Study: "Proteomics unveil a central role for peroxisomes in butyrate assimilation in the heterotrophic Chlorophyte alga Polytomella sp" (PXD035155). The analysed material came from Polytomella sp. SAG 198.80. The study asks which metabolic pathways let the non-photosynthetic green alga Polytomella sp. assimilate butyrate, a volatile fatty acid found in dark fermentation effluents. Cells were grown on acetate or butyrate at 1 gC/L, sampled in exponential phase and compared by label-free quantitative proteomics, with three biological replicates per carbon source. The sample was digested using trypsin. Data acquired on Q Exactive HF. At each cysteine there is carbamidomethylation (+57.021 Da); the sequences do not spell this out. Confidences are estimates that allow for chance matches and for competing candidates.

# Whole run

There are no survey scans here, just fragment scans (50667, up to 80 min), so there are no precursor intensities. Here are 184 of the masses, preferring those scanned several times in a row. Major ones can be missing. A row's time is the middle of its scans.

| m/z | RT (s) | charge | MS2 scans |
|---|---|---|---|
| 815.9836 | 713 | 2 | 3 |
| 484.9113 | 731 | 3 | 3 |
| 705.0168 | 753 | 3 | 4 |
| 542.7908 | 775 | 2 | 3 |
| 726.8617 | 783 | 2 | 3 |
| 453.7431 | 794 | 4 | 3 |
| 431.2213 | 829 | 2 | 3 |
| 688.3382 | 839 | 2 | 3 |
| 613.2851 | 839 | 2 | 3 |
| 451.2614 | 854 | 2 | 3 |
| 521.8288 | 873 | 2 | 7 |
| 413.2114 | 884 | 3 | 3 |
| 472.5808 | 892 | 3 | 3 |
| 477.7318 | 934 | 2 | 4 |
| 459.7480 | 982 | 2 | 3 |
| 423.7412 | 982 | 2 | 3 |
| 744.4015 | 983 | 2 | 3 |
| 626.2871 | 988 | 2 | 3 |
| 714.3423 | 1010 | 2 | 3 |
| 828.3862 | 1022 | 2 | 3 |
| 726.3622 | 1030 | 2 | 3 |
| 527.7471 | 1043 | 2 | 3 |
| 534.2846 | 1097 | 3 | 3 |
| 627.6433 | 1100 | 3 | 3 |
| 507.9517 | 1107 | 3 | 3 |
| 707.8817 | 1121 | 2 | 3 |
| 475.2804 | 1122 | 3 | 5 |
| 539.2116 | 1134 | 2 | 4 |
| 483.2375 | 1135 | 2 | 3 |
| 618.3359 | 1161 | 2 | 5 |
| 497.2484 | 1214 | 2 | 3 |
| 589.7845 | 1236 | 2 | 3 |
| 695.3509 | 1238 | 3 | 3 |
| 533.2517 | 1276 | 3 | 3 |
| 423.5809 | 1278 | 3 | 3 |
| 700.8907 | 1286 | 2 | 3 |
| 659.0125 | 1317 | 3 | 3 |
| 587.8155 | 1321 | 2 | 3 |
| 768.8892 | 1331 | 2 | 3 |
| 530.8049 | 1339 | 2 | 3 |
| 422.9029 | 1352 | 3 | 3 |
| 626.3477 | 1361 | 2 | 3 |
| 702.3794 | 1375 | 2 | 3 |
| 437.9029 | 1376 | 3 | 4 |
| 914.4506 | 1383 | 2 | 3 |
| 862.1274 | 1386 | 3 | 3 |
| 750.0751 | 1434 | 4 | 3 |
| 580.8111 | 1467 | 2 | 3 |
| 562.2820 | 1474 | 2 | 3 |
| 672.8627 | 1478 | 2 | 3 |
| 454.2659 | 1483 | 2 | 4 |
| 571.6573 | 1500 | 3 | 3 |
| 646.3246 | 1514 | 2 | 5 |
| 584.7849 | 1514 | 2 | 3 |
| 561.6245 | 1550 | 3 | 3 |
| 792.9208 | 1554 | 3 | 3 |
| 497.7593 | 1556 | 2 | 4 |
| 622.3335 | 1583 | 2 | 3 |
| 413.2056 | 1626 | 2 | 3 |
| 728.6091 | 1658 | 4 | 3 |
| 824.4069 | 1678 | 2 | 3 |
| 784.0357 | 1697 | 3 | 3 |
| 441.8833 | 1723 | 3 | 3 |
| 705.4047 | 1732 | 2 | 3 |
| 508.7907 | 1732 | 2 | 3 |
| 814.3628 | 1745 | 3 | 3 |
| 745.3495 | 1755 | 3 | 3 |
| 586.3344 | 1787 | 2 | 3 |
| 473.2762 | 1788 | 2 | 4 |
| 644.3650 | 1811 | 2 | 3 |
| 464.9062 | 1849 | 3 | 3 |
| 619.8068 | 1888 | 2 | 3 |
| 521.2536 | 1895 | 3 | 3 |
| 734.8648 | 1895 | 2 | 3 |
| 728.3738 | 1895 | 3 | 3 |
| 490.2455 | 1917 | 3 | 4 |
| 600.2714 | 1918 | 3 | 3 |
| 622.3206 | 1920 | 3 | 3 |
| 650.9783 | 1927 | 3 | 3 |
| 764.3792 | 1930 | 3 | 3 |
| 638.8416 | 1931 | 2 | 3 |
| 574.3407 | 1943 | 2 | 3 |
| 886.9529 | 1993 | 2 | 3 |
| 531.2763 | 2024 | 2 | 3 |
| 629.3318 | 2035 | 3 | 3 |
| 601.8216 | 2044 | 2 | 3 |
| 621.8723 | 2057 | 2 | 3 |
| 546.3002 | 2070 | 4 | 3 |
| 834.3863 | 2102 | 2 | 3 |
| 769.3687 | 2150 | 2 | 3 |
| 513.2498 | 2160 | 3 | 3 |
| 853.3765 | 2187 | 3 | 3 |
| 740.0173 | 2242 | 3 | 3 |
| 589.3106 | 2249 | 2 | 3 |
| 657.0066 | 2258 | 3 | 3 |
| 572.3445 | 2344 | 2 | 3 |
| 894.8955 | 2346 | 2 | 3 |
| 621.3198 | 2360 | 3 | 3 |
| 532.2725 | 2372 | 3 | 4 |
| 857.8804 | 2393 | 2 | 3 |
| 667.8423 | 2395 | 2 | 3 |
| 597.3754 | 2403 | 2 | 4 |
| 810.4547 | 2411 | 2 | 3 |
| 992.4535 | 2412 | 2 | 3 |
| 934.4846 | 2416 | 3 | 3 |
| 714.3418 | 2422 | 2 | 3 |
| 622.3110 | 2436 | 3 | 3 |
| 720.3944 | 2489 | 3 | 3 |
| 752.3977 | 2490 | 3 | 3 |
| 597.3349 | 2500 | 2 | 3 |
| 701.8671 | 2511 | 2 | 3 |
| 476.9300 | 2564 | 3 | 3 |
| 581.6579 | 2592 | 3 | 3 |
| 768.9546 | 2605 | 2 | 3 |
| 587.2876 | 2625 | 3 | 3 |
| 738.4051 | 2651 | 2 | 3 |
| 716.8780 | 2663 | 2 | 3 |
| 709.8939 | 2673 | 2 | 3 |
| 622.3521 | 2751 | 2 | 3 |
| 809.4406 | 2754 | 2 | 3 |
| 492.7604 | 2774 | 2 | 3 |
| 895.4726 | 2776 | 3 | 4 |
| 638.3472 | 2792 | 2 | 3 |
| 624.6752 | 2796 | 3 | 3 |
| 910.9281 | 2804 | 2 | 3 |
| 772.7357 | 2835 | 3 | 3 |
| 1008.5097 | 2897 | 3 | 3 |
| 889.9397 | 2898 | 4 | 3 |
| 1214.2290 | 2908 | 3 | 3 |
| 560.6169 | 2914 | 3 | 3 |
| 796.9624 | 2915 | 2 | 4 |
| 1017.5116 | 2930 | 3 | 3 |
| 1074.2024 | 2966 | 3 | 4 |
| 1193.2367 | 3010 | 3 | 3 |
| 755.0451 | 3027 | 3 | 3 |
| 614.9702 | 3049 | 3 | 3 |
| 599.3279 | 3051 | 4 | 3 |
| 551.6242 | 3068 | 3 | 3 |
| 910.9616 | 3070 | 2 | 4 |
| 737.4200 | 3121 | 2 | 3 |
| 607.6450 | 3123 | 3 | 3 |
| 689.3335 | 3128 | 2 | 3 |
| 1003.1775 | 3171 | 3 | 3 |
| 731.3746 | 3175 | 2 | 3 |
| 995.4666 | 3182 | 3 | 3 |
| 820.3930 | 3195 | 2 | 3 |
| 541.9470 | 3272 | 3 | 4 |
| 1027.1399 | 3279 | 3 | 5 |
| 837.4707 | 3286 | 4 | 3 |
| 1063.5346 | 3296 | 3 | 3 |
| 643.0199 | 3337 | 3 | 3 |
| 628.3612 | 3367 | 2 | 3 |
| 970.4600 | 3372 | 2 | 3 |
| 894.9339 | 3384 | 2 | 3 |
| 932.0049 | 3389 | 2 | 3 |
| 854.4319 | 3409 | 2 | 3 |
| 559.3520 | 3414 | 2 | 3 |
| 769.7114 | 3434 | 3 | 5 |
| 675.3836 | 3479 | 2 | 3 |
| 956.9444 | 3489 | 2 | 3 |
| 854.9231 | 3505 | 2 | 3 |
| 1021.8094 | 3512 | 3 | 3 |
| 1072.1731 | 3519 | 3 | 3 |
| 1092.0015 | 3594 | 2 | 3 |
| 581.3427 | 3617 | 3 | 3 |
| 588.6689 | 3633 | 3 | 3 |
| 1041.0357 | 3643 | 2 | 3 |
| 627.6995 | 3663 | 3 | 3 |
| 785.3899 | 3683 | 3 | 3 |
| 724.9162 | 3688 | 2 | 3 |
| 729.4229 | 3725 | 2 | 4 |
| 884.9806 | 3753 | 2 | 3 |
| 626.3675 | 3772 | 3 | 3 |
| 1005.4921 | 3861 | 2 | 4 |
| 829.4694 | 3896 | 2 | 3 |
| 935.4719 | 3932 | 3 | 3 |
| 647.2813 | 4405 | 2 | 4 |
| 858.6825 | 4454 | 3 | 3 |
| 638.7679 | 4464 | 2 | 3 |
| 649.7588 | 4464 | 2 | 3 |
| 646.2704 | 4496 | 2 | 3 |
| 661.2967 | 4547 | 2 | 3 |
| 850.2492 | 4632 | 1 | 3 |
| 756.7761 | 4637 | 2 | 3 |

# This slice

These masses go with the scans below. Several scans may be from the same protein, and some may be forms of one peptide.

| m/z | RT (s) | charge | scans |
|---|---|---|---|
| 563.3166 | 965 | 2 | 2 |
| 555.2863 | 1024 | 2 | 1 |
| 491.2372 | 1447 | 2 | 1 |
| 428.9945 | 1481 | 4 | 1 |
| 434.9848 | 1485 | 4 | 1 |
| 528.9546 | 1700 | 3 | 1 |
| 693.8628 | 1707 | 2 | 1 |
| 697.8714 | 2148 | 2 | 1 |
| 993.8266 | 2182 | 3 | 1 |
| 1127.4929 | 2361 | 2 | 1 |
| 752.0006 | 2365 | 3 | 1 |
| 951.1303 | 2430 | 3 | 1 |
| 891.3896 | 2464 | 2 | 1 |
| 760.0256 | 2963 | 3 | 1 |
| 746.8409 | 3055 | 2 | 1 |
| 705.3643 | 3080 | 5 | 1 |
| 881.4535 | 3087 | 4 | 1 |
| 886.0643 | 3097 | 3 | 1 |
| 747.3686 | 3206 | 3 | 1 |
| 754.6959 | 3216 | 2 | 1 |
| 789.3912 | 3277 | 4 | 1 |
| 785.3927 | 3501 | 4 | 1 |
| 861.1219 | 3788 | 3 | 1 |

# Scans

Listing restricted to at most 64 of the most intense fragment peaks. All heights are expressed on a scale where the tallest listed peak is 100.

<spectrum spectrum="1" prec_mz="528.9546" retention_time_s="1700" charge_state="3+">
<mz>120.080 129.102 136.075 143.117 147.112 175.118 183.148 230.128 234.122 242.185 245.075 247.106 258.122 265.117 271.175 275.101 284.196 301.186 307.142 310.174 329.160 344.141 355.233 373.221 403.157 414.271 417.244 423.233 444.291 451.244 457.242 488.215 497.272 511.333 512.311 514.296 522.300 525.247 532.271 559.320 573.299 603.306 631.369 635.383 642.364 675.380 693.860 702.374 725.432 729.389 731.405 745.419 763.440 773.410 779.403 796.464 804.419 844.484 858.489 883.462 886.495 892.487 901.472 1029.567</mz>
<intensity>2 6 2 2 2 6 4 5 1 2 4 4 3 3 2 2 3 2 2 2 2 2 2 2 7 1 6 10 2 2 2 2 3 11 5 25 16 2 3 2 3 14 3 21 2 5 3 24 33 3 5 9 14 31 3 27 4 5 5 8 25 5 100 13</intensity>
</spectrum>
Potential peptides: {"VVDELKPEFNLGPK": "99%"}
Source protein: Guanine nucleotide-binding protein subunit beta-like protein (PPAR00522_LOCUS1000, A0A7S0UK89, Polytomella parva)
Peak assignments: imm(F) = 120.080; y1-18 = 129.102; y1 = 147.112; y3 = 301.186; int(VDE) = 344.141; y4 = 414.271; y8^2+ = 451.244; y6 = 675.380; y12^2+ = 693.860; b7-18 = 763.440; y7 = 804.419; y8-18 = 883.462; y8 = 901.472; y9 = 1029.567

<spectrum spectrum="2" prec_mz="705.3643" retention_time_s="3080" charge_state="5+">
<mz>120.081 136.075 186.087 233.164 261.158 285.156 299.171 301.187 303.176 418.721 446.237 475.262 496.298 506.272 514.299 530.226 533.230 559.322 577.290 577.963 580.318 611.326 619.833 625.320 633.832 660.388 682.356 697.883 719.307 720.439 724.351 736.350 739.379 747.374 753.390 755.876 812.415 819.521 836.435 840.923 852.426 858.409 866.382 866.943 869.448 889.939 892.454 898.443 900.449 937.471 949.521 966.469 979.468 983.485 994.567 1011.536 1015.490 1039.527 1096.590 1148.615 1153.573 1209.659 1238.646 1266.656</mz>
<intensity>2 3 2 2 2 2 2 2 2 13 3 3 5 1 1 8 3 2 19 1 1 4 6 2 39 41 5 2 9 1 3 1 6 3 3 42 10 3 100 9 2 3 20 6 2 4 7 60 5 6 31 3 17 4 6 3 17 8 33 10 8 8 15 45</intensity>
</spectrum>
Potential peptides: {"VLREEQHFNLPM(+15.99)LGDYAVGQLFLPQDAHLR": "99%"}
Source protein: Glutamine amidotransferase type-2 domain-containing protein (PPAR00522_LOCUS19650, A0A7S0VRE8, Polytomella parva)
Peak assignments: imm(F) = 120.081; imm(Y) = 136.075; int(GQ) = 186.087; int(LF-28) = 233.164; int(LF) = 261.158; int(VGQ) = 285.156; int(GQL) = 299.171; y7^2+ = 418.721; int(GQLF) = 446.237; y8^2+ = 475.262; y4 = 496.298; int(PM(+15.99)LGD) = 530.226; b9^2+ = 577.290; y5 = 611.326; b10-17^2+ = 625.320; b10^2+ = 633.832; b11^2+ = 682.356; y12^2+ = 697.883; y6 = 739.379; b12^2+ = 755.876; b13^2+ = 812.415; y7 = 836.435; b14^2+ = 840.923; b15-17^2+ = 889.939; b7 = 892.454; b15^2+ = 898.443; y8 = 949.521; a8 = 1011.536; b17^2+ = 1015.490; b8 = 1039.527; y9 = 1096.590; b9 = 1153.573; y10 = 1209.659; b10 = 1266.656

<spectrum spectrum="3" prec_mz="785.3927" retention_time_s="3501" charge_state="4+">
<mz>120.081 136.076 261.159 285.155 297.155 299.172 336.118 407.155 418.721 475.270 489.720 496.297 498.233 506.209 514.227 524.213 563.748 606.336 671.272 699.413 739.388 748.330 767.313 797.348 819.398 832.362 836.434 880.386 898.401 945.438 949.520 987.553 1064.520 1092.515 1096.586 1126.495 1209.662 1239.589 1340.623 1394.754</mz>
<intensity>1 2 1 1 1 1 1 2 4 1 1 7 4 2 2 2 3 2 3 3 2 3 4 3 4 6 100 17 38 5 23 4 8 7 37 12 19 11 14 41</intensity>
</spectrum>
Relative to scan 2, the neutral mass is about 384.24 Da lighter. Shared peaks include scan 2's y4, y6, y7, y7^2+, y8, y8^2+, y9 and y10. Moved by the same mass, divided by the ion's charge: scan 2's b12^2+ to 563.748 (b9^2+ here).
Potential peptides: {"EEQHFNLPMLGDYAVGQLFLPQDAHLR": "99%"}
Source protein: Glutamine amidotransferase type-2 domain-containing protein (PPAR00522_LOCUS19650, A0A7S0VRE8, Polytomella parva)
Peak assignments: imm(F) = 120.081; imm(Y) = 136.076; int(LF) = 261.159; int(VGQ) = 285.155; int(GQL) = 299.172; int(GDY) = 336.118; int(GDYA) = 407.155; y7^2+ = 418.721; y8^2+ = 475.270; b8-17^2+ = 489.720; y4 = 496.297; b8^2+ = 498.233; int(PMLGD) = 514.227; b4 = 524.213; b9^2+ = 563.748; b5 = 671.272; y6 = 739.388; b6-18 = 767.313; y7-17 = 819.398; y7 = 836.434; b7-18 = 880.386; b7 = 898.401; y8 = 949.520; y9 = 1096.586; b9 = 1126.495; y10 = 1209.662; b10 = 1239.589; y12 = 1394.754

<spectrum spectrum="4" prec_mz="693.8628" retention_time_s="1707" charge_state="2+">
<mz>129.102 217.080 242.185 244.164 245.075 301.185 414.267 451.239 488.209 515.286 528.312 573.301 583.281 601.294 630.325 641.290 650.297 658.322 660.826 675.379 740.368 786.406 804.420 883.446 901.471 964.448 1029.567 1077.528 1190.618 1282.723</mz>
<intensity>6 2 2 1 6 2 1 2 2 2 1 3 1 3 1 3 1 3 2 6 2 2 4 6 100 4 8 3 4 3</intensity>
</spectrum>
Relative to scan 1, the neutral mass is about 198.13 Da lighter. The peaks in common include that scan's y3, y4, y6, y7, y8, y8^2+ and y9.
Potential peptides: {"DELKPEFNLGPK": "99%"}
Source protein: Guanine nucleotide-binding protein subunit beta-like protein (PPAR00522_LOCUS1000, A0A7S0UK89, Polytomella parva)
Peak assignments: y1-18 = 129.102; a2 = 217.080; int(LK) = 242.185; y2 = 244.164; b2 = 245.075; y3 = 301.185; y4 = 414.267; y8^2+ = 451.239; int(PEFN) = 488.209; y9^2+ = 515.286; y5 = 528.312; int(PEFNL) = 601.294; y6 = 675.379; y7-18 = 786.406; y7 = 804.420; y8 = 901.471; y9 = 1029.567

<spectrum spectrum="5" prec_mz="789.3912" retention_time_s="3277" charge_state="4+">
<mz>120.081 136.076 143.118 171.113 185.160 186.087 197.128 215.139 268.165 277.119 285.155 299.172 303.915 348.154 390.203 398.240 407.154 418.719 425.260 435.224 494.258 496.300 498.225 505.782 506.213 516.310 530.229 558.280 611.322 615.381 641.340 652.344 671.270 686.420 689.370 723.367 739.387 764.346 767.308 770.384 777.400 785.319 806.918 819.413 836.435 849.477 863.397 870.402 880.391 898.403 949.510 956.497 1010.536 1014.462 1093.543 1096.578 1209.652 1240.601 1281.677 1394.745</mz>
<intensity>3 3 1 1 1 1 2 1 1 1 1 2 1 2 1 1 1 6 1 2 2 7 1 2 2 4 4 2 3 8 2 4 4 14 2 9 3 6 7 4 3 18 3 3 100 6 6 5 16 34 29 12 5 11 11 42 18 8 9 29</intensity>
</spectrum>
Against scan 3, this peptide measures about 15.99 Da heavier. The peaks in common include scan 3's y4, y6, y7, y7^2+, y8, y9, y10 and y12.
Potential peptides: {"EEQHFNLPM(+15.99)LGDYAVGQLFLPQDAHLR": "99%"}
Source protein: Glutamine amidotransferase type-2 domain-containing protein (PPAR00522_LOCUS19650, A0A7S0VRE8, Polytomella parva)
Peak assignments: imm(F) = 120.081; imm(Y) = 136.076; int(LG-28) = 143.118; int(LG) = 171.113; int(GQ) = 186.087; int(VGQ) = 285.155; int(GQL) = 299.172; int(VGQL) = 398.240; int(GDYA) = 407.154; y7^2+ = 418.719; y3 = 425.260; y4 = 496.300; b8^2+ = 498.225; y5 = 611.322; b5 = 671.270; y12-17^2+ = 689.370; y6 = 739.387; b6-18 = 767.308; b6 = 785.319; y7-17 = 819.413; y7 = 836.435; a7 = 870.402; b7-18 = 880.391; b7 = 898.403; y8 = 949.510; y9 = 1096.578; y10 = 1209.652; y12 = 1394.745

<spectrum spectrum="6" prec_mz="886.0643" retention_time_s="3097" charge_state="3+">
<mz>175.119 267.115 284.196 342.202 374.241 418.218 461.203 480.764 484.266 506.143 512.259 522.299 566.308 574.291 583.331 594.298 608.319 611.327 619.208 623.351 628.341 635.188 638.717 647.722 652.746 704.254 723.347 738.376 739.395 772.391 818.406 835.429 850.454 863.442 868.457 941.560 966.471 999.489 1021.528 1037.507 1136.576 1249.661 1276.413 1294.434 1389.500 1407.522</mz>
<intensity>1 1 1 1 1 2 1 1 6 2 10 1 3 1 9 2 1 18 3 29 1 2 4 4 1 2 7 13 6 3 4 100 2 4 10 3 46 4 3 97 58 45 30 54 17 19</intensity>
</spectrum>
Potential peptides: {"GACGCESNTGDGAGILVAMPDTFLSR": "90%"}
Source protein: Glutamine amidotransferase type-2 domain-containing protein (PPAR00522_LOCUS19650, A0A7S0VRE8, Polytomella parva)
Peak assignments: y1 = 175.119; int(GIL) = 284.196; y7^2+ = 418.218; int(PDTF) = 461.203; b5 = 506.143; y4 = 522.299; y5 = 623.351; b6 = 635.188; y6 = 738.376; y7-17 = 818.406; y7 = 835.429; y8 = 966.471; y9 = 1037.507; y10 = 1136.576; y11 = 1249.661; b14 = 1294.434; b15-18 = 1389.500; b15 = 1407.522

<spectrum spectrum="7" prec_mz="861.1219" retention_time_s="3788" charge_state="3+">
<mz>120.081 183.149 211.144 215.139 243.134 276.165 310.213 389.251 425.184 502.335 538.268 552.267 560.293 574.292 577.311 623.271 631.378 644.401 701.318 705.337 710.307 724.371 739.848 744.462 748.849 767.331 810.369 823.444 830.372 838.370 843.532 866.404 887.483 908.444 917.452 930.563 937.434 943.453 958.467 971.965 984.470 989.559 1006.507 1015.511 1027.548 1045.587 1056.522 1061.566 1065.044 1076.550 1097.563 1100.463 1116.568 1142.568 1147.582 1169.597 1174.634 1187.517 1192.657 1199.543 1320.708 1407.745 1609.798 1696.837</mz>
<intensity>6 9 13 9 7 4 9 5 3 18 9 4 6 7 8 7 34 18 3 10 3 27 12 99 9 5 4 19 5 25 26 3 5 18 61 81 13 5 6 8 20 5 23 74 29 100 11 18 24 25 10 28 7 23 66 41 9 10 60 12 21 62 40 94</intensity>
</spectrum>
Potential peptides: {"LEPIVPVHSSDSGAFDSVLELLTR": "99%"}
Source protein: Glutamine amidotransferase type-2 domain-containing protein (PPAR00522_LOCUS19650, A0A7S0VRE8, Polytomella parva)
Peak assignments: imm(F) = 120.081; int(PI-28) = 183.149; int(PI) = 211.144; a2 = 215.139; b2 = 243.134; y2 = 276.165; int(PIV) = 310.213; y3 = 389.251; y4 = 502.335; y5 = 631.378; y6 = 744.462; y7 = 843.532; y17-18^2+ = 908.444; y17^2+ = 917.452; y8 = 930.563; y18-17^2+ = 958.467; y19-18^2+ = 1006.507; y19^2+ = 1015.511; y9 = 1045.587; y20^2+ = 1065.044; y10 = 1192.657; y12 = 1320.708; y13 = 1407.745; y15 = 1609.798; y16 = 1696.837

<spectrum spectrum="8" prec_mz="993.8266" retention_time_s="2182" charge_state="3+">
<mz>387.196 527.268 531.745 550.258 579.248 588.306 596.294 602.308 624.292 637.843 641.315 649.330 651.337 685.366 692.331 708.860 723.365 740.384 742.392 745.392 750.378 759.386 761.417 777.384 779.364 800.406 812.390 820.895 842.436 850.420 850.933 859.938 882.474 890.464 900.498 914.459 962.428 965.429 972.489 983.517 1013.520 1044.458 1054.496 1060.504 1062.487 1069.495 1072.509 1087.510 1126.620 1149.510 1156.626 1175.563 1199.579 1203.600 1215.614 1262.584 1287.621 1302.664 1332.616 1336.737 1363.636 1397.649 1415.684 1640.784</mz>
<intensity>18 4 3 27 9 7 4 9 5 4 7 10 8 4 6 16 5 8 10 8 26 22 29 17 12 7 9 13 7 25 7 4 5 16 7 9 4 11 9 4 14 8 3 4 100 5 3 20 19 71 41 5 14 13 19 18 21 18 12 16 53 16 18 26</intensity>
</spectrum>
Potential peptides: {"KLFDLAGHTGYVNTVTISPDASLCASGGK": "99%"}
Source protein: Guanine nucleotide-binding protein subunit beta-like protein (PPAR00522_LOCUS1000, A0A7S0UK89, Polytomella parva)
Peak assignments: y11^2+ = 531.745; y6 = 579.248; b11^2+ = 602.308; y7 = 692.331; b13^2+ = 708.860; b14-18^2+ = 750.378; b14^2+ = 759.386; y8 = 779.364; b15-17^2+ = 800.406; y9 = 850.420; b16-17^2+ = 850.933; b8 = 882.474; y10 = 965.429; b9 = 983.517; y11-18 = 1044.458; y11 = 1062.487; y12 = 1149.510; b11 = 1203.600; y13 = 1262.584; y26-17^2+ = 1287.621; b12 = 1302.664; y14 = 1363.636

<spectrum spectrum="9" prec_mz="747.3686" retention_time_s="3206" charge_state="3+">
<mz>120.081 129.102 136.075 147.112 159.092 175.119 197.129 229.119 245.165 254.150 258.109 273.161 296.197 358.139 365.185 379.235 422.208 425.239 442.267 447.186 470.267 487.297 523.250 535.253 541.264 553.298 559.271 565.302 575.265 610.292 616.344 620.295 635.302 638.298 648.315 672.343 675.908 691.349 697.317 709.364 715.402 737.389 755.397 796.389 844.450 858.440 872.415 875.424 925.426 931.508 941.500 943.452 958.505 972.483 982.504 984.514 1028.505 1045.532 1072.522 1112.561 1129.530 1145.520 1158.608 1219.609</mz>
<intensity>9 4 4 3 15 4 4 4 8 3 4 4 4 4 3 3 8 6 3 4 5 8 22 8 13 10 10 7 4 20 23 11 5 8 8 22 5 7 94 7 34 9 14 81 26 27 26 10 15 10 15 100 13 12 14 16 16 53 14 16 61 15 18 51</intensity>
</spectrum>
Potential peptides: {"SALGTEPVVEQWFVSSTGSMK": "99%"}
Source protein: Glutamine amidotransferase type-2 domain-containing protein (PPAR00522_LOCUS19650, A0A7S0VRE8, Polytomella parva)
Peak assignments: imm(F) = 120.081; y1-18 = 129.102; y1 = 147.112; imm(W) = 159.092; int(PV) = 197.129; int(VE) = 229.119; b3-18 = 254.150; int(EQ) = 258.109; int(PVV) = 296.197; y3 = 365.185; y4 = 422.208; int(EPVV) = 425.239; y5 = 523.250; b6-18 = 541.264; int(PVVEQ) = 553.298; b6 = 559.271; y6 = 610.292; y11-18^2+ = 620.295; y7 = 697.317; b8-18 = 737.389; b8 = 755.397; y8 = 796.389; y9 = 943.452; y10 = 1129.530

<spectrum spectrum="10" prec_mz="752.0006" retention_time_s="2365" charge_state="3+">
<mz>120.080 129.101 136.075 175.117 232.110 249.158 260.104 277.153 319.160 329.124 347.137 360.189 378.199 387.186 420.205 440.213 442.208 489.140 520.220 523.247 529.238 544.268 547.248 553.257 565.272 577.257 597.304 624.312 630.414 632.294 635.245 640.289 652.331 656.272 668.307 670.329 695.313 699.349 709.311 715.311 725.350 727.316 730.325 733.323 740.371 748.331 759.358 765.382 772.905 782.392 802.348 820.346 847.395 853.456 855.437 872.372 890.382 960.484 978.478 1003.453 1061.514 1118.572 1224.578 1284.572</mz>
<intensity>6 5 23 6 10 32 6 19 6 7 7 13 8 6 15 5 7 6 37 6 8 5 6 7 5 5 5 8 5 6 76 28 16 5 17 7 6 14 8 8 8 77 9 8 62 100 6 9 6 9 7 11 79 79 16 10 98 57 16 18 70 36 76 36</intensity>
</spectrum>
Potential peptides: {"CVSLSWSADGSTLYSGYTDGK": "99%"}
Source protein: Guanine nucleotide-binding protein subunit beta-like protein (PPAR00522_LOCUS1000, A0A7S0UK89, Polytomella parva)
Peak assignments: y1-18 = 129.101; imm(Y) = 136.075; a2 = 232.110; b2 = 260.104; y3 = 319.160; b3-18 = 329.124; b3 = 347.137; int(TLY-18) = 360.189; int(TLY) = 378.199; y4 = 420.205; b4-18 = 442.208; b5-18 = 529.238; b5 = 547.248; y6 = 640.289; y7-18 = 709.311; b6-18 = 715.311; y7 = 727.316; b6 = 733.323; b7-18 = 802.348; b7 = 820.346; y8-18 = 872.372; y8 = 890.382; y9 = 1003.453

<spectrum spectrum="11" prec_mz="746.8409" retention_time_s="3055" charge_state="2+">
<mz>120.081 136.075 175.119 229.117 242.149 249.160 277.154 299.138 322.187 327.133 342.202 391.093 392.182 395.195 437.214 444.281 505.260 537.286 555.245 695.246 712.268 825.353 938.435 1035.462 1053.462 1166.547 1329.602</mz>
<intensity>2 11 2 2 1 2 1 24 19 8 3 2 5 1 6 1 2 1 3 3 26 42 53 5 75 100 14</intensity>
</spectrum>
Potential peptides: {"YYLDLLCDDFR": "99%"}
Source protein: Glutamine amidotransferase type-2 domain-containing protein (PPAR00522_LOCUS19650, A0A7S0VRE8, Polytomella parva)
Peak assignments: imm(F) = 120.081; imm(Y) = 136.075; y1 = 175.119; int(LD) = 229.117; int(YL-28) = 249.160; int(YL) = 277.154; a2 = 299.138; y2 = 322.187; b2 = 327.133; int(LDL) = 342.202; int(CDD) = 391.093; int(YLD) = 392.182; y3 = 437.214; int(YLDL) = 505.260; b4 = 555.245; y5-17 = 695.246; y5 = 712.268; y6 = 825.353; y7 = 938.435; y8-18 = 1035.462; y8 = 1053.462; y9 = 1166.547; y10 = 1329.602

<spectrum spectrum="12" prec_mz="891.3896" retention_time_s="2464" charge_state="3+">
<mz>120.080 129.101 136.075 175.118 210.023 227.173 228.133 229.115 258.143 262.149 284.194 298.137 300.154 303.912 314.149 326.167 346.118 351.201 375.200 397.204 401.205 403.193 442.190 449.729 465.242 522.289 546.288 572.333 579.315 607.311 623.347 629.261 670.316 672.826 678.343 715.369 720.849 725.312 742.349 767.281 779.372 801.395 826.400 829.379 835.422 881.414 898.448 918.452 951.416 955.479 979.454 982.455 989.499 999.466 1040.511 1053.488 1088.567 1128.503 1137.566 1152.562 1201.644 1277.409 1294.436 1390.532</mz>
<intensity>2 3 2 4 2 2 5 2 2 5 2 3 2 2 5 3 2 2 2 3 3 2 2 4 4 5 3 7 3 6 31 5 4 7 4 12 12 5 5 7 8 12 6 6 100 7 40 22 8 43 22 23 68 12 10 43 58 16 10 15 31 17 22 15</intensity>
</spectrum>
Relative to scan 6, this peptide measures about 15.98 Da heavier. Shared peaks include scan 6's b14, y1, y5 and y7. Moved by the same mass: scan 6's y8 to 982.455, y9 to 1053.488, y10 to 1152.562.
Potential peptides: {"GACGCESNTGDGAGILVAM(+15.99)PDTFLSR": "90%"}
Source protein: Glutamine amidotransferase type-2 domain-containing protein (PPAR00522_LOCUS19650, A0A7S0VRE8, Polytomella parva)
Peak assignments: imm(F) = 120.080; y1 = 175.118; y2 = 262.149; int(GIL) = 284.194; b4 = 346.118; y5 = 623.347; y7 = 835.422; y8 = 982.455; y9-64 = 989.499; y9 = 1053.488; y10-64 = 1088.567; y10 = 1152.562; y11-64 = 1201.644; b14-17 = 1277.409; b14 = 1294.436

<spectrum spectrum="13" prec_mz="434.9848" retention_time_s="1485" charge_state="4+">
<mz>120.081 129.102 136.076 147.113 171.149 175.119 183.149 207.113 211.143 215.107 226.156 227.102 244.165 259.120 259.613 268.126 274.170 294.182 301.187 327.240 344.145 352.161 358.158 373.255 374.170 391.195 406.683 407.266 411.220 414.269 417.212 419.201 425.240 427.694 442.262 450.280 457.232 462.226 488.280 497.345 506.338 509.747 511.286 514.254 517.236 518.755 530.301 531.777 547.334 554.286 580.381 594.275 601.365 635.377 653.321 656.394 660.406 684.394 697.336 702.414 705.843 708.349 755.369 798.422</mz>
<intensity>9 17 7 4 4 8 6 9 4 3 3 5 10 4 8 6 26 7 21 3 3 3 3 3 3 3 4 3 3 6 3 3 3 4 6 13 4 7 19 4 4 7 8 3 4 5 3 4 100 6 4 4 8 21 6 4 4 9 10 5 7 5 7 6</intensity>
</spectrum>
Compared with scan 1, this peptide measures about 152.07 Da heavier. Recurring here: that scan's y1, y3 and y4.
Potential peptides: {"KVVDELKPEFNLGPK and an aluminium ion in place of three protons (+23.958 Da), position not fixed by the fragments": "90%"}
Source protein: Guanine nucleotide-binding protein subunit beta-like protein (PPAR00522_LOCUS1000, A0A7S0UK89, Polytomella parva)
Peak assignments: imm(F) = 120.081; y1-18 = 129.102; y1 = 147.113; b2-17 = 211.143; y2-18 = 226.156; y2 = 244.165; y3 = 301.187; b3 = 327.240; int(VDE) = 344.145; int(DEL) = 358.158; y4 = 414.269; b4-17 = 425.240; b4 = 442.262; int(VDEL) = 457.232; y5-17 = 511.286; y9-17^2+ = 518.755; b9^2+ = 531.777; b5-17 = 554.286; b11-18^2+ = 653.321; a6 = 656.394; b6 = 684.394; y12-17^2+ = 697.336; y12^2+ = 705.843; y13^2+ = 755.369

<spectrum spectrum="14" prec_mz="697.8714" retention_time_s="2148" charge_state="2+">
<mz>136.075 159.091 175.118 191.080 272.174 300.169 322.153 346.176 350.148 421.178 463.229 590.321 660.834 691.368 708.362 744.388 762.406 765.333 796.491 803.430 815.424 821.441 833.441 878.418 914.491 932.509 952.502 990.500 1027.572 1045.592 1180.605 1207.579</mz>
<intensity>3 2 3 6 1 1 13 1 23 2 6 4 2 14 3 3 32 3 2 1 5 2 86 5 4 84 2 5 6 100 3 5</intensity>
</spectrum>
Potential peptides: {"YWLVAATQSSIR": "99%"}
Source protein: Guanine nucleotide-binding protein subunit beta-like protein (PPAR00522_LOCUS1000, A0A7S0UK89, Polytomella parva)
Peak assignments: imm(Y) = 136.075; imm(W) = 159.091; y1 = 175.118; int(WL-28) = 272.174; int(WL) = 300.169; a2 = 322.153; b2 = 350.148; b3 = 463.229; y5 = 590.321; y6 = 691.368; y7-18 = 744.388; y7 = 762.406; y8-18 = 815.424; y8 = 833.441; y9-18 = 914.491; y9 = 932.509; y10 = 1045.592

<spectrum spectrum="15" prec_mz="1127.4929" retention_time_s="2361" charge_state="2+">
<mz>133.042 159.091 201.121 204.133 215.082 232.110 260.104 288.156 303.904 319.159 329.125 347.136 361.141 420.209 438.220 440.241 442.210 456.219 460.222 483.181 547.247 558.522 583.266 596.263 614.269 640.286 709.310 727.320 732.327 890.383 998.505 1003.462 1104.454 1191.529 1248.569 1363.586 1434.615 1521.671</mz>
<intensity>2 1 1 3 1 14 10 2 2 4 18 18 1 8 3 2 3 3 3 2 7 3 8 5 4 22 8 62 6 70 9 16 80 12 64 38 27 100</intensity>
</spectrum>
Same neutral mass as scan 10, at another charge and at about the same time. Shared peaks include scan 10's b3, b5, y3, y4, y6, y7, y8 and y9.
Potential peptides: {"CVSLSWSADGSTLYSGYTDGK": "99%"}
Source protein: Guanine nucleotide-binding protein subunit beta-like protein (PPAR00522_LOCUS1000, A0A7S0UK89, Polytomella parva)
Peak assignments: a1 = 133.042; imm(W) = 159.091; int(SL) = 201.121; y2 = 204.133; a2 = 232.110; b2 = 260.104; y3 = 319.159; b3-18 = 329.125; b3 = 347.136; y4 = 420.209; b4-18 = 442.210; b4 = 460.222; b5 = 547.247; y5 = 583.266; y6 = 640.286; y7-18 = 709.310; y7 = 727.320; y8 = 890.383; y9 = 1003.462; y11 = 1191.529; y12 = 1248.569; y13 = 1363.586; y14 = 1434.615; y15 = 1521.671

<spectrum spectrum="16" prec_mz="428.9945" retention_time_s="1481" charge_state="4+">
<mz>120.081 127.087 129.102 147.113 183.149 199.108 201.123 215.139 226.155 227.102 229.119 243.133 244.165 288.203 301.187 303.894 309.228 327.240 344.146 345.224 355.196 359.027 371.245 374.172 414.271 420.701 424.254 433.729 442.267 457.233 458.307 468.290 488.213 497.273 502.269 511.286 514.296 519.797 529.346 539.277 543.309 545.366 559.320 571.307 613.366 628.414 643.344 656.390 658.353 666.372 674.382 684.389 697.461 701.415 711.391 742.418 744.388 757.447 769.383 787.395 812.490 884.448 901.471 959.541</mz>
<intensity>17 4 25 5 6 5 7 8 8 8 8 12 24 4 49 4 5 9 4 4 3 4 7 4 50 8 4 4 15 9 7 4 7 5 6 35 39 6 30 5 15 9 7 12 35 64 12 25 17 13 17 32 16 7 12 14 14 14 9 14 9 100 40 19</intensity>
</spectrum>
Compared with scan 13, the neutral mass is about 23.96 Da lighter. Recurring here: that scan's b3, b4, b6, y1, y2, y3 and y4. Moved by the same mass, divided by the ion's charge: scan 13's b9^2+ to 519.797.
Potential peptides: {"KVVDELKPEFNLGPK": "99%"}
Source protein: Guanine nucleotide-binding protein subunit beta-like protein (PPAR00522_LOCUS1000, A0A7S0UK89, Polytomella parva)
Peak assignments: imm(F) = 120.081; y1-18 = 129.102; y1 = 147.113; int(PE-28) = 199.108; int(EL-28) = 215.139; y2-18 = 226.155; int(PE) = 227.102; int(EL) = 243.133; y2 = 244.165; y3 = 301.187; b3-18 = 309.228; b3 = 327.240; int(VDE) = 344.146; int(KPE) = 355.196; int(PEF) = 374.172; y4 = 414.271; b4-18 = 424.254; b4 = 442.267; int(PEFN) = 488.213; int(KPEF) = 502.269; y5-17 = 511.286; b9^2+ = 519.797; a5 = 543.309; b5 = 571.307; y6-17 = 658.353; b6-18 = 666.372; b6 = 684.389; y7-17 = 787.395; b7 = 812.490; y8-17 = 884.448; y8 = 901.471

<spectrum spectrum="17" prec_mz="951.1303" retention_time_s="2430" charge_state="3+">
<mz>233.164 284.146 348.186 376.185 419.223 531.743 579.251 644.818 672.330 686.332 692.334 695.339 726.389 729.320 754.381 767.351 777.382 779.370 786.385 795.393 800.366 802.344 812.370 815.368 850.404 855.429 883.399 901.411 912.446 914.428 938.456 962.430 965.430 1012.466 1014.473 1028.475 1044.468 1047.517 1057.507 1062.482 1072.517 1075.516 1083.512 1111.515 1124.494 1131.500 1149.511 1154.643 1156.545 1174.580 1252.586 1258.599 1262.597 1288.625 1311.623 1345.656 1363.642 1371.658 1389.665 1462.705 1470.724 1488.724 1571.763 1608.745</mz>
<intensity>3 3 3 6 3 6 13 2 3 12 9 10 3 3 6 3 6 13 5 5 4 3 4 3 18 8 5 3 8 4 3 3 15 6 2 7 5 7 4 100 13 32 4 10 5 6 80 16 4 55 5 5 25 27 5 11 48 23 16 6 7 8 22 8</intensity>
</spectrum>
Relative to scan 8, the neutral mass is about 128.09 Da lighter. Recurring here: that scan's y8, y9, y10, y11, y11^2+, y12, y13 and y14. Shifted by that mass, divided by the ion's charge: scan 8's b8 to 754.381 (b7 here), b9 to 855.429 (b8 here), b11 to 1075.516 (b10 here), b12 to 1174.580 (b11 here), b13^2+ to 644.818 (b12^2+ here).
Potential peptides: {"LFDLAGHTGYVNTVTISPDASLCASGGK": "99%"}
Source protein: Guanine nucleotide-binding protein subunit beta-like protein (PPAR00522_LOCUS1000, A0A7S0UK89, Polytomella parva)
Peak assignments: a2 = 233.164; y4 = 348.186; b3 = 376.185; y5 = 419.223; y11^2+ = 531.743; y6 = 579.251; b12^2+ = 644.818; b13-18^2+ = 686.332; y7 = 692.334; b13^2+ = 695.339; a7 = 726.389; b7 = 754.381; y8 = 779.370; b15-18^2+ = 786.385; b15^2+ = 795.393; y9 = 850.404; b8 = 855.429; b9 = 912.446; y10 = 965.430; y11-18 = 1044.468; a10 = 1047.517; b10-18 = 1057.507; y11 = 1062.482; b10 = 1075.516; y12-18 = 1131.500; y12 = 1149.511; b11 = 1174.580; b24^2+ = 1252.586; y13 = 1262.597; b12 = 1288.625; y14 = 1363.642; b13-18 = 1371.658; b13 = 1389.665; y15 = 1462.705; b14-18 = 1470.724; b14 = 1488.724; b15-18 = 1571.763

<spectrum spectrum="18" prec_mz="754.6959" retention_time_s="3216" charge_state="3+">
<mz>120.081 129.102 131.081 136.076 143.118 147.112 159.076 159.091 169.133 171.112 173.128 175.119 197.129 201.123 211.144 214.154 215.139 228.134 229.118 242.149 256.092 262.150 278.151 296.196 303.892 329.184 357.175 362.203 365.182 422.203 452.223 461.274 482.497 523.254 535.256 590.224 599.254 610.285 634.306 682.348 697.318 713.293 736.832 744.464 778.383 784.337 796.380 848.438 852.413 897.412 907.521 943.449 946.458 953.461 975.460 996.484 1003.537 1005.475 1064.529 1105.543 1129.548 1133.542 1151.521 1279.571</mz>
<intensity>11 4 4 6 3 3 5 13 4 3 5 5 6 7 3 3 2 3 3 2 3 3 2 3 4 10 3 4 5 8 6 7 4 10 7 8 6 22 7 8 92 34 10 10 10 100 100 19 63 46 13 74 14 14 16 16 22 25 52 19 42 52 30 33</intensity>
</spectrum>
Against scan 9, this peptide measures about 21.98 Da heavier. The peaks in common include scan 9's y3, y4, y5, y6, y7, y8, y9 and y10.
Potential peptides: {"SALGTEPVVEQWFVSSTGSMK and a sodium ion in place of a proton (+21.982 Da), position not fixed by the fragments": "90%"}
Source protein: Glutamine amidotransferase type-2 domain-containing protein (PPAR00522_LOCUS19650, A0A7S0VRE8, Polytomella parva)
Peak assignments: imm(F) = 120.081; y1-18 = 129.102; a2 = 131.081; int(LG-28) = 143.118; y1 = 147.112; b2 = 159.076; imm(W) = 159.091; int(PV-28) = 169.133; int(LG) = 171.112; int(PV) = 197.129; int(ALG) = 242.149; y2 = 278.151; int(PVV) = 296.196; b4 = 329.184; y3 = 365.182; y4 = 422.203; y5 = 523.254; y6 = 610.285; y7 = 697.318; y8-18 = 778.383; y8 = 796.380; y15^2+ = 852.413; y9 = 943.449; b10 = 1005.475; a11 = 1105.543; y10 = 1129.548; b11 = 1133.542

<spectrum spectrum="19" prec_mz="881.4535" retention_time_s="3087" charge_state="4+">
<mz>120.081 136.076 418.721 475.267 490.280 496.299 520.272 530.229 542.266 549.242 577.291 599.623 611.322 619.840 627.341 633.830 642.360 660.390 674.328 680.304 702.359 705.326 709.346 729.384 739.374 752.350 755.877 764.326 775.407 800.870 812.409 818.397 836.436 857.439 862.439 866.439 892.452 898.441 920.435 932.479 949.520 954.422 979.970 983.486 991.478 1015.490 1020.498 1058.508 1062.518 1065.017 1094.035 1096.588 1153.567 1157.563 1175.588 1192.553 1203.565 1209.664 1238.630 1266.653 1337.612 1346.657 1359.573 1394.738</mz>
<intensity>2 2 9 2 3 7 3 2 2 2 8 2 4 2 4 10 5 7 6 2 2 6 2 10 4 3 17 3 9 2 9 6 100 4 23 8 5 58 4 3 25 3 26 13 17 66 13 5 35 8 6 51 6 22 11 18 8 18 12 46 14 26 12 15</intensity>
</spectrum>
The same neutral mass as scan 2, in a different charge state and at about the same time. Recurring here: that scan's y5, y6, y7, y7^2+, y8, y8^2+, y9 and y10.
Potential peptides: {"VLREEQHFNLPM(+15.99)LGDYAVGQLFLPQDAHLR": "99%"}
Source protein: Glutamine amidotransferase type-2 domain-containing protein (PPAR00522_LOCUS19650, A0A7S0VRE8, Polytomella parva)
Peak assignments: imm(F) = 120.081; imm(Y) = 136.076; y7^2+ = 418.721; y8^2+ = 475.267; y4 = 496.299; b8^2+ = 520.272; int(PM(+15.99)LGD) = 530.229; int(PQDAH) = 549.242; b9^2+ = 577.291; y5 = 611.322; b5 = 627.341; b10^2+ = 633.830; y6 = 739.374; b12^2+ = 755.877; b13^2+ = 812.409; y7 = 836.436; b7 = 892.452; b15^2+ = 898.441; y8-17 = 932.479; y8 = 949.520; b16^2+ = 979.970; b17^2+ = 1015.490; b18^2+ = 1065.017; y9 = 1096.588; b9 = 1153.567; b20^2+ = 1157.563; y10 = 1209.664; b10 = 1266.653; y12 = 1394.738

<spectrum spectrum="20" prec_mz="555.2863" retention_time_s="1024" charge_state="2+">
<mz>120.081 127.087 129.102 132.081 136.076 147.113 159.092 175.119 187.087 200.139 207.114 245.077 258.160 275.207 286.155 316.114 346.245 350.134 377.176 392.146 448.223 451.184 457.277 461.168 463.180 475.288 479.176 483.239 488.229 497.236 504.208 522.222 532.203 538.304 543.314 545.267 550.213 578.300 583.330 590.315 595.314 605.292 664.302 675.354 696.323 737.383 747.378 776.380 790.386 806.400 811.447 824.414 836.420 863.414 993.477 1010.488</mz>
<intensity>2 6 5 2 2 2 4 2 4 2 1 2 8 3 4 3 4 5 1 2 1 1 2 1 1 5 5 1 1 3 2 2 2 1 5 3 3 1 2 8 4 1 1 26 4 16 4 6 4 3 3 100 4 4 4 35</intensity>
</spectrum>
Potential peptides: {"VWSFDEAKK": "99%"}
Source protein: Guanine nucleotide-binding protein subunit beta-like protein (PPAR00522_LOCUS1000, A0A7S0UK89, Polytomella parva)
Peak assignments: imm(F) = 120.081; y1-18 = 129.102; y1 = 147.113; imm(W) = 159.092; int(AK) = 200.139; int(DE) = 245.077; a2 = 258.160; y2 = 275.207; b2 = 286.155; int(DEA) = 316.114; y3 = 346.245; int(SFD) = 350.134; int(FDE) = 392.146; y4-18 = 457.277; int(FDEA) = 463.180; y4 = 475.288; int(SFDE) = 479.176; y8-17^2+ = 497.236; y5 = 590.315; y6 = 737.383; y7-18 = 806.400; y7 = 824.414; y8 = 1010.488

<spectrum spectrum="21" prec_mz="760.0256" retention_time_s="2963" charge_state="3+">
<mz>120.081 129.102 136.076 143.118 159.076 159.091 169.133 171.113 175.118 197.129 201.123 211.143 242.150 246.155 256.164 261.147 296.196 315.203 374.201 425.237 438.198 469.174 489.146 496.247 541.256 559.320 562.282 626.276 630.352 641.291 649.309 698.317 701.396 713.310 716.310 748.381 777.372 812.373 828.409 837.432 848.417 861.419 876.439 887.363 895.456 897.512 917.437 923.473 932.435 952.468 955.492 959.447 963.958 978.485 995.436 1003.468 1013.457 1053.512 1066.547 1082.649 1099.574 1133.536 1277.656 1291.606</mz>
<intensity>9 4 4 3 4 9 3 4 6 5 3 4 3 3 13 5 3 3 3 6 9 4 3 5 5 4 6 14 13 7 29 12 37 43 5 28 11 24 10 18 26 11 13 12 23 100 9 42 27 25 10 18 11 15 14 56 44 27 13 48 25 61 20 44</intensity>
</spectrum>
Potential peptides: {"SALGTEPVVEQWFVSSTGSM(+15.99)K, carrying a sodium ion in place of a proton (+21.982 Da) at an undetermined site": "40%"}
Source protein: Glutamine amidotransferase type-2 domain-containing protein (PPAR00522_LOCUS19650, A0A7S0VRE8, Polytomella parva), if the peptide is right
Peak assignments: imm(F) = 120.081; y1-18 = 129.102; b2 = 159.076; imm(W) = 159.091; int(ALG) = 242.150; int(PVV) = 296.196; y4-64 = 374.201; int(PVVE) = 425.237; y4 = 438.198; y6-64 = 562.282; y6 = 626.276; y7-64 = 649.309; y7 = 713.310; y8-64 = 748.381; b8 = 777.372; y8 = 812.373; b9 = 876.439; y9 = 959.447; y18-17^2+ = 995.436; b11 = 1133.536

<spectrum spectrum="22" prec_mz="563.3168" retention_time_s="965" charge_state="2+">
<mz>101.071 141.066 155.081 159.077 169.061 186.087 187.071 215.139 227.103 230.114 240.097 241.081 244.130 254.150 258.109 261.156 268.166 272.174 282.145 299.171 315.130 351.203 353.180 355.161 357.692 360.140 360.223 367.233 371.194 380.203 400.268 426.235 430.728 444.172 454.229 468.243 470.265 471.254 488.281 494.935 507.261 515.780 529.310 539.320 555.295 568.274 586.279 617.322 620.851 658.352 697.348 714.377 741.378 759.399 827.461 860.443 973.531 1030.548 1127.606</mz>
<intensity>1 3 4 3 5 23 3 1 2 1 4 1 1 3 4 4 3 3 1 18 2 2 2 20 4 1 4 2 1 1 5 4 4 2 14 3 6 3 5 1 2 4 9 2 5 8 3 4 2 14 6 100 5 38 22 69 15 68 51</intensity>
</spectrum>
Potential peptides: {"GQLLPEQVNK": "99%"}
Source protein: Glutamine amidotransferase type-2 domain-containing protein (PPAR00522_LOCUS19650, A0A7S0VRE8, Polytomella parva)
Peak assignments: imm(Q) = 101.071; b2-17 = 169.061; b2 = 186.087; y2-17 = 244.130; y2 = 261.156; b3-17 = 282.145; b3 = 299.171; int(PEQ) = 355.161; y6^2+ = 357.692; y3 = 360.223; int(PEQV) = 454.229; int(LPEQ) = 468.243; y4-17 = 471.254; y4 = 488.281; int(PEQVN) = 568.274; y5 = 617.322; y6-17 = 697.348; y6 = 714.377; y7 = 827.461

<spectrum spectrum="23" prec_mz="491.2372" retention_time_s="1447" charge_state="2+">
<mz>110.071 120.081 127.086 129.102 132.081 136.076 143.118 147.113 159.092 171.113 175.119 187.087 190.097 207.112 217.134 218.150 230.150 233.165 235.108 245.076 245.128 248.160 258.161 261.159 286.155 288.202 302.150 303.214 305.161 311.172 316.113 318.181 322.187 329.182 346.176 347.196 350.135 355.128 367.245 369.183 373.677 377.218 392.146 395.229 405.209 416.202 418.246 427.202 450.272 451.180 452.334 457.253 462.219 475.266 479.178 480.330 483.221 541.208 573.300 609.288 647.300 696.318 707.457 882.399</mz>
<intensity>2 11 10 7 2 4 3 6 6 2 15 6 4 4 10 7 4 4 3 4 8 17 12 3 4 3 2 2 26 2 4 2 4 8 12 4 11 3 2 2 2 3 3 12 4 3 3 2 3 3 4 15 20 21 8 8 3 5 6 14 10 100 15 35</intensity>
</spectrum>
Against scan 20, this peptide measures about 128.10 Da lighter. The peaks in common include scan 20's b2 and y1. Shifted by that mass: scan 20's y3 to 218.150 (y2 here), y4 to 347.196 (y3 here), y5 to 462.219 (y4 here), y6 to 609.288 (y5 here), y7 to 696.318 (y6 here).
Potential peptides: {"VWSFDEAK": "99%"}
Source protein: Guanine nucleotide-binding protein subunit beta-like protein (PPAR00522_LOCUS1000, A0A7S0UK89, Polytomella parva)
Peak assignments: imm(F) = 120.081; y1-18 = 129.102; y1 = 147.113; imm(W) = 159.092; int(SF-28) = 207.112; y2 = 218.150; int(SF) = 235.108; int(DE) = 245.076; a2 = 258.161; b2 = 286.155; int(DEA) = 316.113; y3-18 = 329.182; y3 = 347.196; int(SFD) = 350.135; int(FDE) = 392.146; y4 = 462.219; int(SFDE) = 479.178; y5 = 609.288; y6 = 696.318; y7 = 882.399

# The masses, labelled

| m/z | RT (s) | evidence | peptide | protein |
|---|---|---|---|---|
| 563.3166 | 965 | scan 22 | GQLLPEQVNK | Glutamine amidotransferase type-2 domain-containing protein (A0A7S0VRE8) |
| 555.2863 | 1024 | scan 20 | VWSFDEAKK | Guanine nucleotide-binding protein subunit beta-like protein (A0A7S0UK89) |
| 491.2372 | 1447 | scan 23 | VWSFDEAK | Guanine nucleotide-binding protein subunit beta-like protein (A0A7S0UK89) |
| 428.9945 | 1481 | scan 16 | KVVDELKPEFNLGPK | Guanine nucleotide-binding protein subunit beta-like protein (A0A7S0UK89) |
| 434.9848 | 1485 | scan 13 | KVVDELKPEFNLGPK with an aluminium ion in place of three protons (+23.958 Da) (unlocalised) | Guanine nucleotide-binding protein subunit beta-like protein (A0A7S0UK89) |
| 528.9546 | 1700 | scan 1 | VVDELKPEFNLGPK | Guanine nucleotide-binding protein subunit beta-like protein (A0A7S0UK89) |
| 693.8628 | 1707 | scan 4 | DELKPEFNLGPK | Guanine nucleotide-binding protein subunit beta-like protein (A0A7S0UK89) |
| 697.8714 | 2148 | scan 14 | YWLVAATQSSIR | Guanine nucleotide-binding protein subunit beta-like protein (A0A7S0UK89) |
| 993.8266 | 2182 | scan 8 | KLFDLAGHTGYVNTVTISPDASLCASGGK | Guanine nucleotide-binding protein subunit beta-like protein (A0A7S0UK89) |
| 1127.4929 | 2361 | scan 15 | CVSLSWSADGSTLYSGYTDGK | Guanine nucleotide-binding protein subunit beta-like protein (A0A7S0UK89) |
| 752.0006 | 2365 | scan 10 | CVSLSWSADGSTLYSGYTDGK | Guanine nucleotide-binding protein subunit beta-like protein (A0A7S0UK89) |
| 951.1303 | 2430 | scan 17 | LFDLAGHTGYVNTVTISPDASLCASGGK | Guanine nucleotide-binding protein subunit beta-like protein (A0A7S0UK89) |
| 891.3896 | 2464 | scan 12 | GACGCESNTGDGAGILVAM(+15.99)PDTFLSR | Glutamine amidotransferase type-2 domain-containing protein (A0A7S0VRE8) |
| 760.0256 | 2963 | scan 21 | SALGTEPVVEQWFVSSTGSM(+15.99)K with a sodium ion in place of a proton (+21.982 Da) (unlocalised) (only a guess) | Glutamine amidotransferase type-2 domain-containing protein (A0A7S0VRE8), if the peptide is right |
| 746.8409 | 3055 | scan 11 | YYLDLLCDDFR | Glutamine amidotransferase type-2 domain-containing protein (A0A7S0VRE8) |
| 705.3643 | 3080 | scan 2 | VLREEQHFNLPM(+15.99)LGDYAVGQLFLPQDAHLR | Glutamine amidotransferase type-2 domain-containing protein (A0A7S0VRE8) |
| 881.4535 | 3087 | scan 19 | VLREEQHFNLPM(+15.99)LGDYAVGQLFLPQDAHLR | Glutamine amidotransferase type-2 domain-containing protein (A0A7S0VRE8) |
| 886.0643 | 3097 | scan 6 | GACGCESNTGDGAGILVAMPDTFLSR | Glutamine amidotransferase type-2 domain-containing protein (A0A7S0VRE8) |
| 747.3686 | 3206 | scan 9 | SALGTEPVVEQWFVSSTGSMK | Glutamine amidotransferase type-2 domain-containing protein (A0A7S0VRE8) |
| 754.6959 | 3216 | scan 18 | SALGTEPVVEQWFVSSTGSMK and a sodium ion in place of a proton (+21.982 Da), position not fixed by the fragments | Glutamine amidotransferase type-2 domain-containing protein (A0A7S0VRE8) |
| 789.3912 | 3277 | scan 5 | EEQHFNLPM(+15.99)LGDYAVGQLFLPQDAHLR | Glutamine amidotransferase type-2 domain-containing protein (A0A7S0VRE8) |
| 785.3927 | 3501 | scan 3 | EEQHFNLPMLGDYAVGQLFLPQDAHLR | Glutamine amidotransferase type-2 domain-containing protein (A0A7S0VRE8) |
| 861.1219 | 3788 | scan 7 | LEPIVPVHSSDSGAFDSVLELLTR | Glutamine amidotransferase type-2 domain-containing protein (A0A7S0VRE8) |

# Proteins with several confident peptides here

- Scans 1, 4, 8, 10, 13, 14, 15, 16, 17, 20 and 23: 9 peptides of Guanine nucleotide-binding protein subunit beta-like protein (PPAR00522_LOCUS1000, A0A7S0UK89, Polytomella parva). These scans cover residues 178-214, 248-259, 267-281 and 287-307 of its 318 residues.
- Scans 2, 3, 5, 6, 7, 9, 11, 12, 18, 19 and 22: 7 peptides of Glutamine amidotransferase type-2 domain-containing protein (PPAR00522_LOCUS19650, A0A7S0VRE8, Polytomella parva). These scans cover residues 122-177, 211-231, 274-294 and 359-382 of its 1701 residues. Scan 21 may belong here too.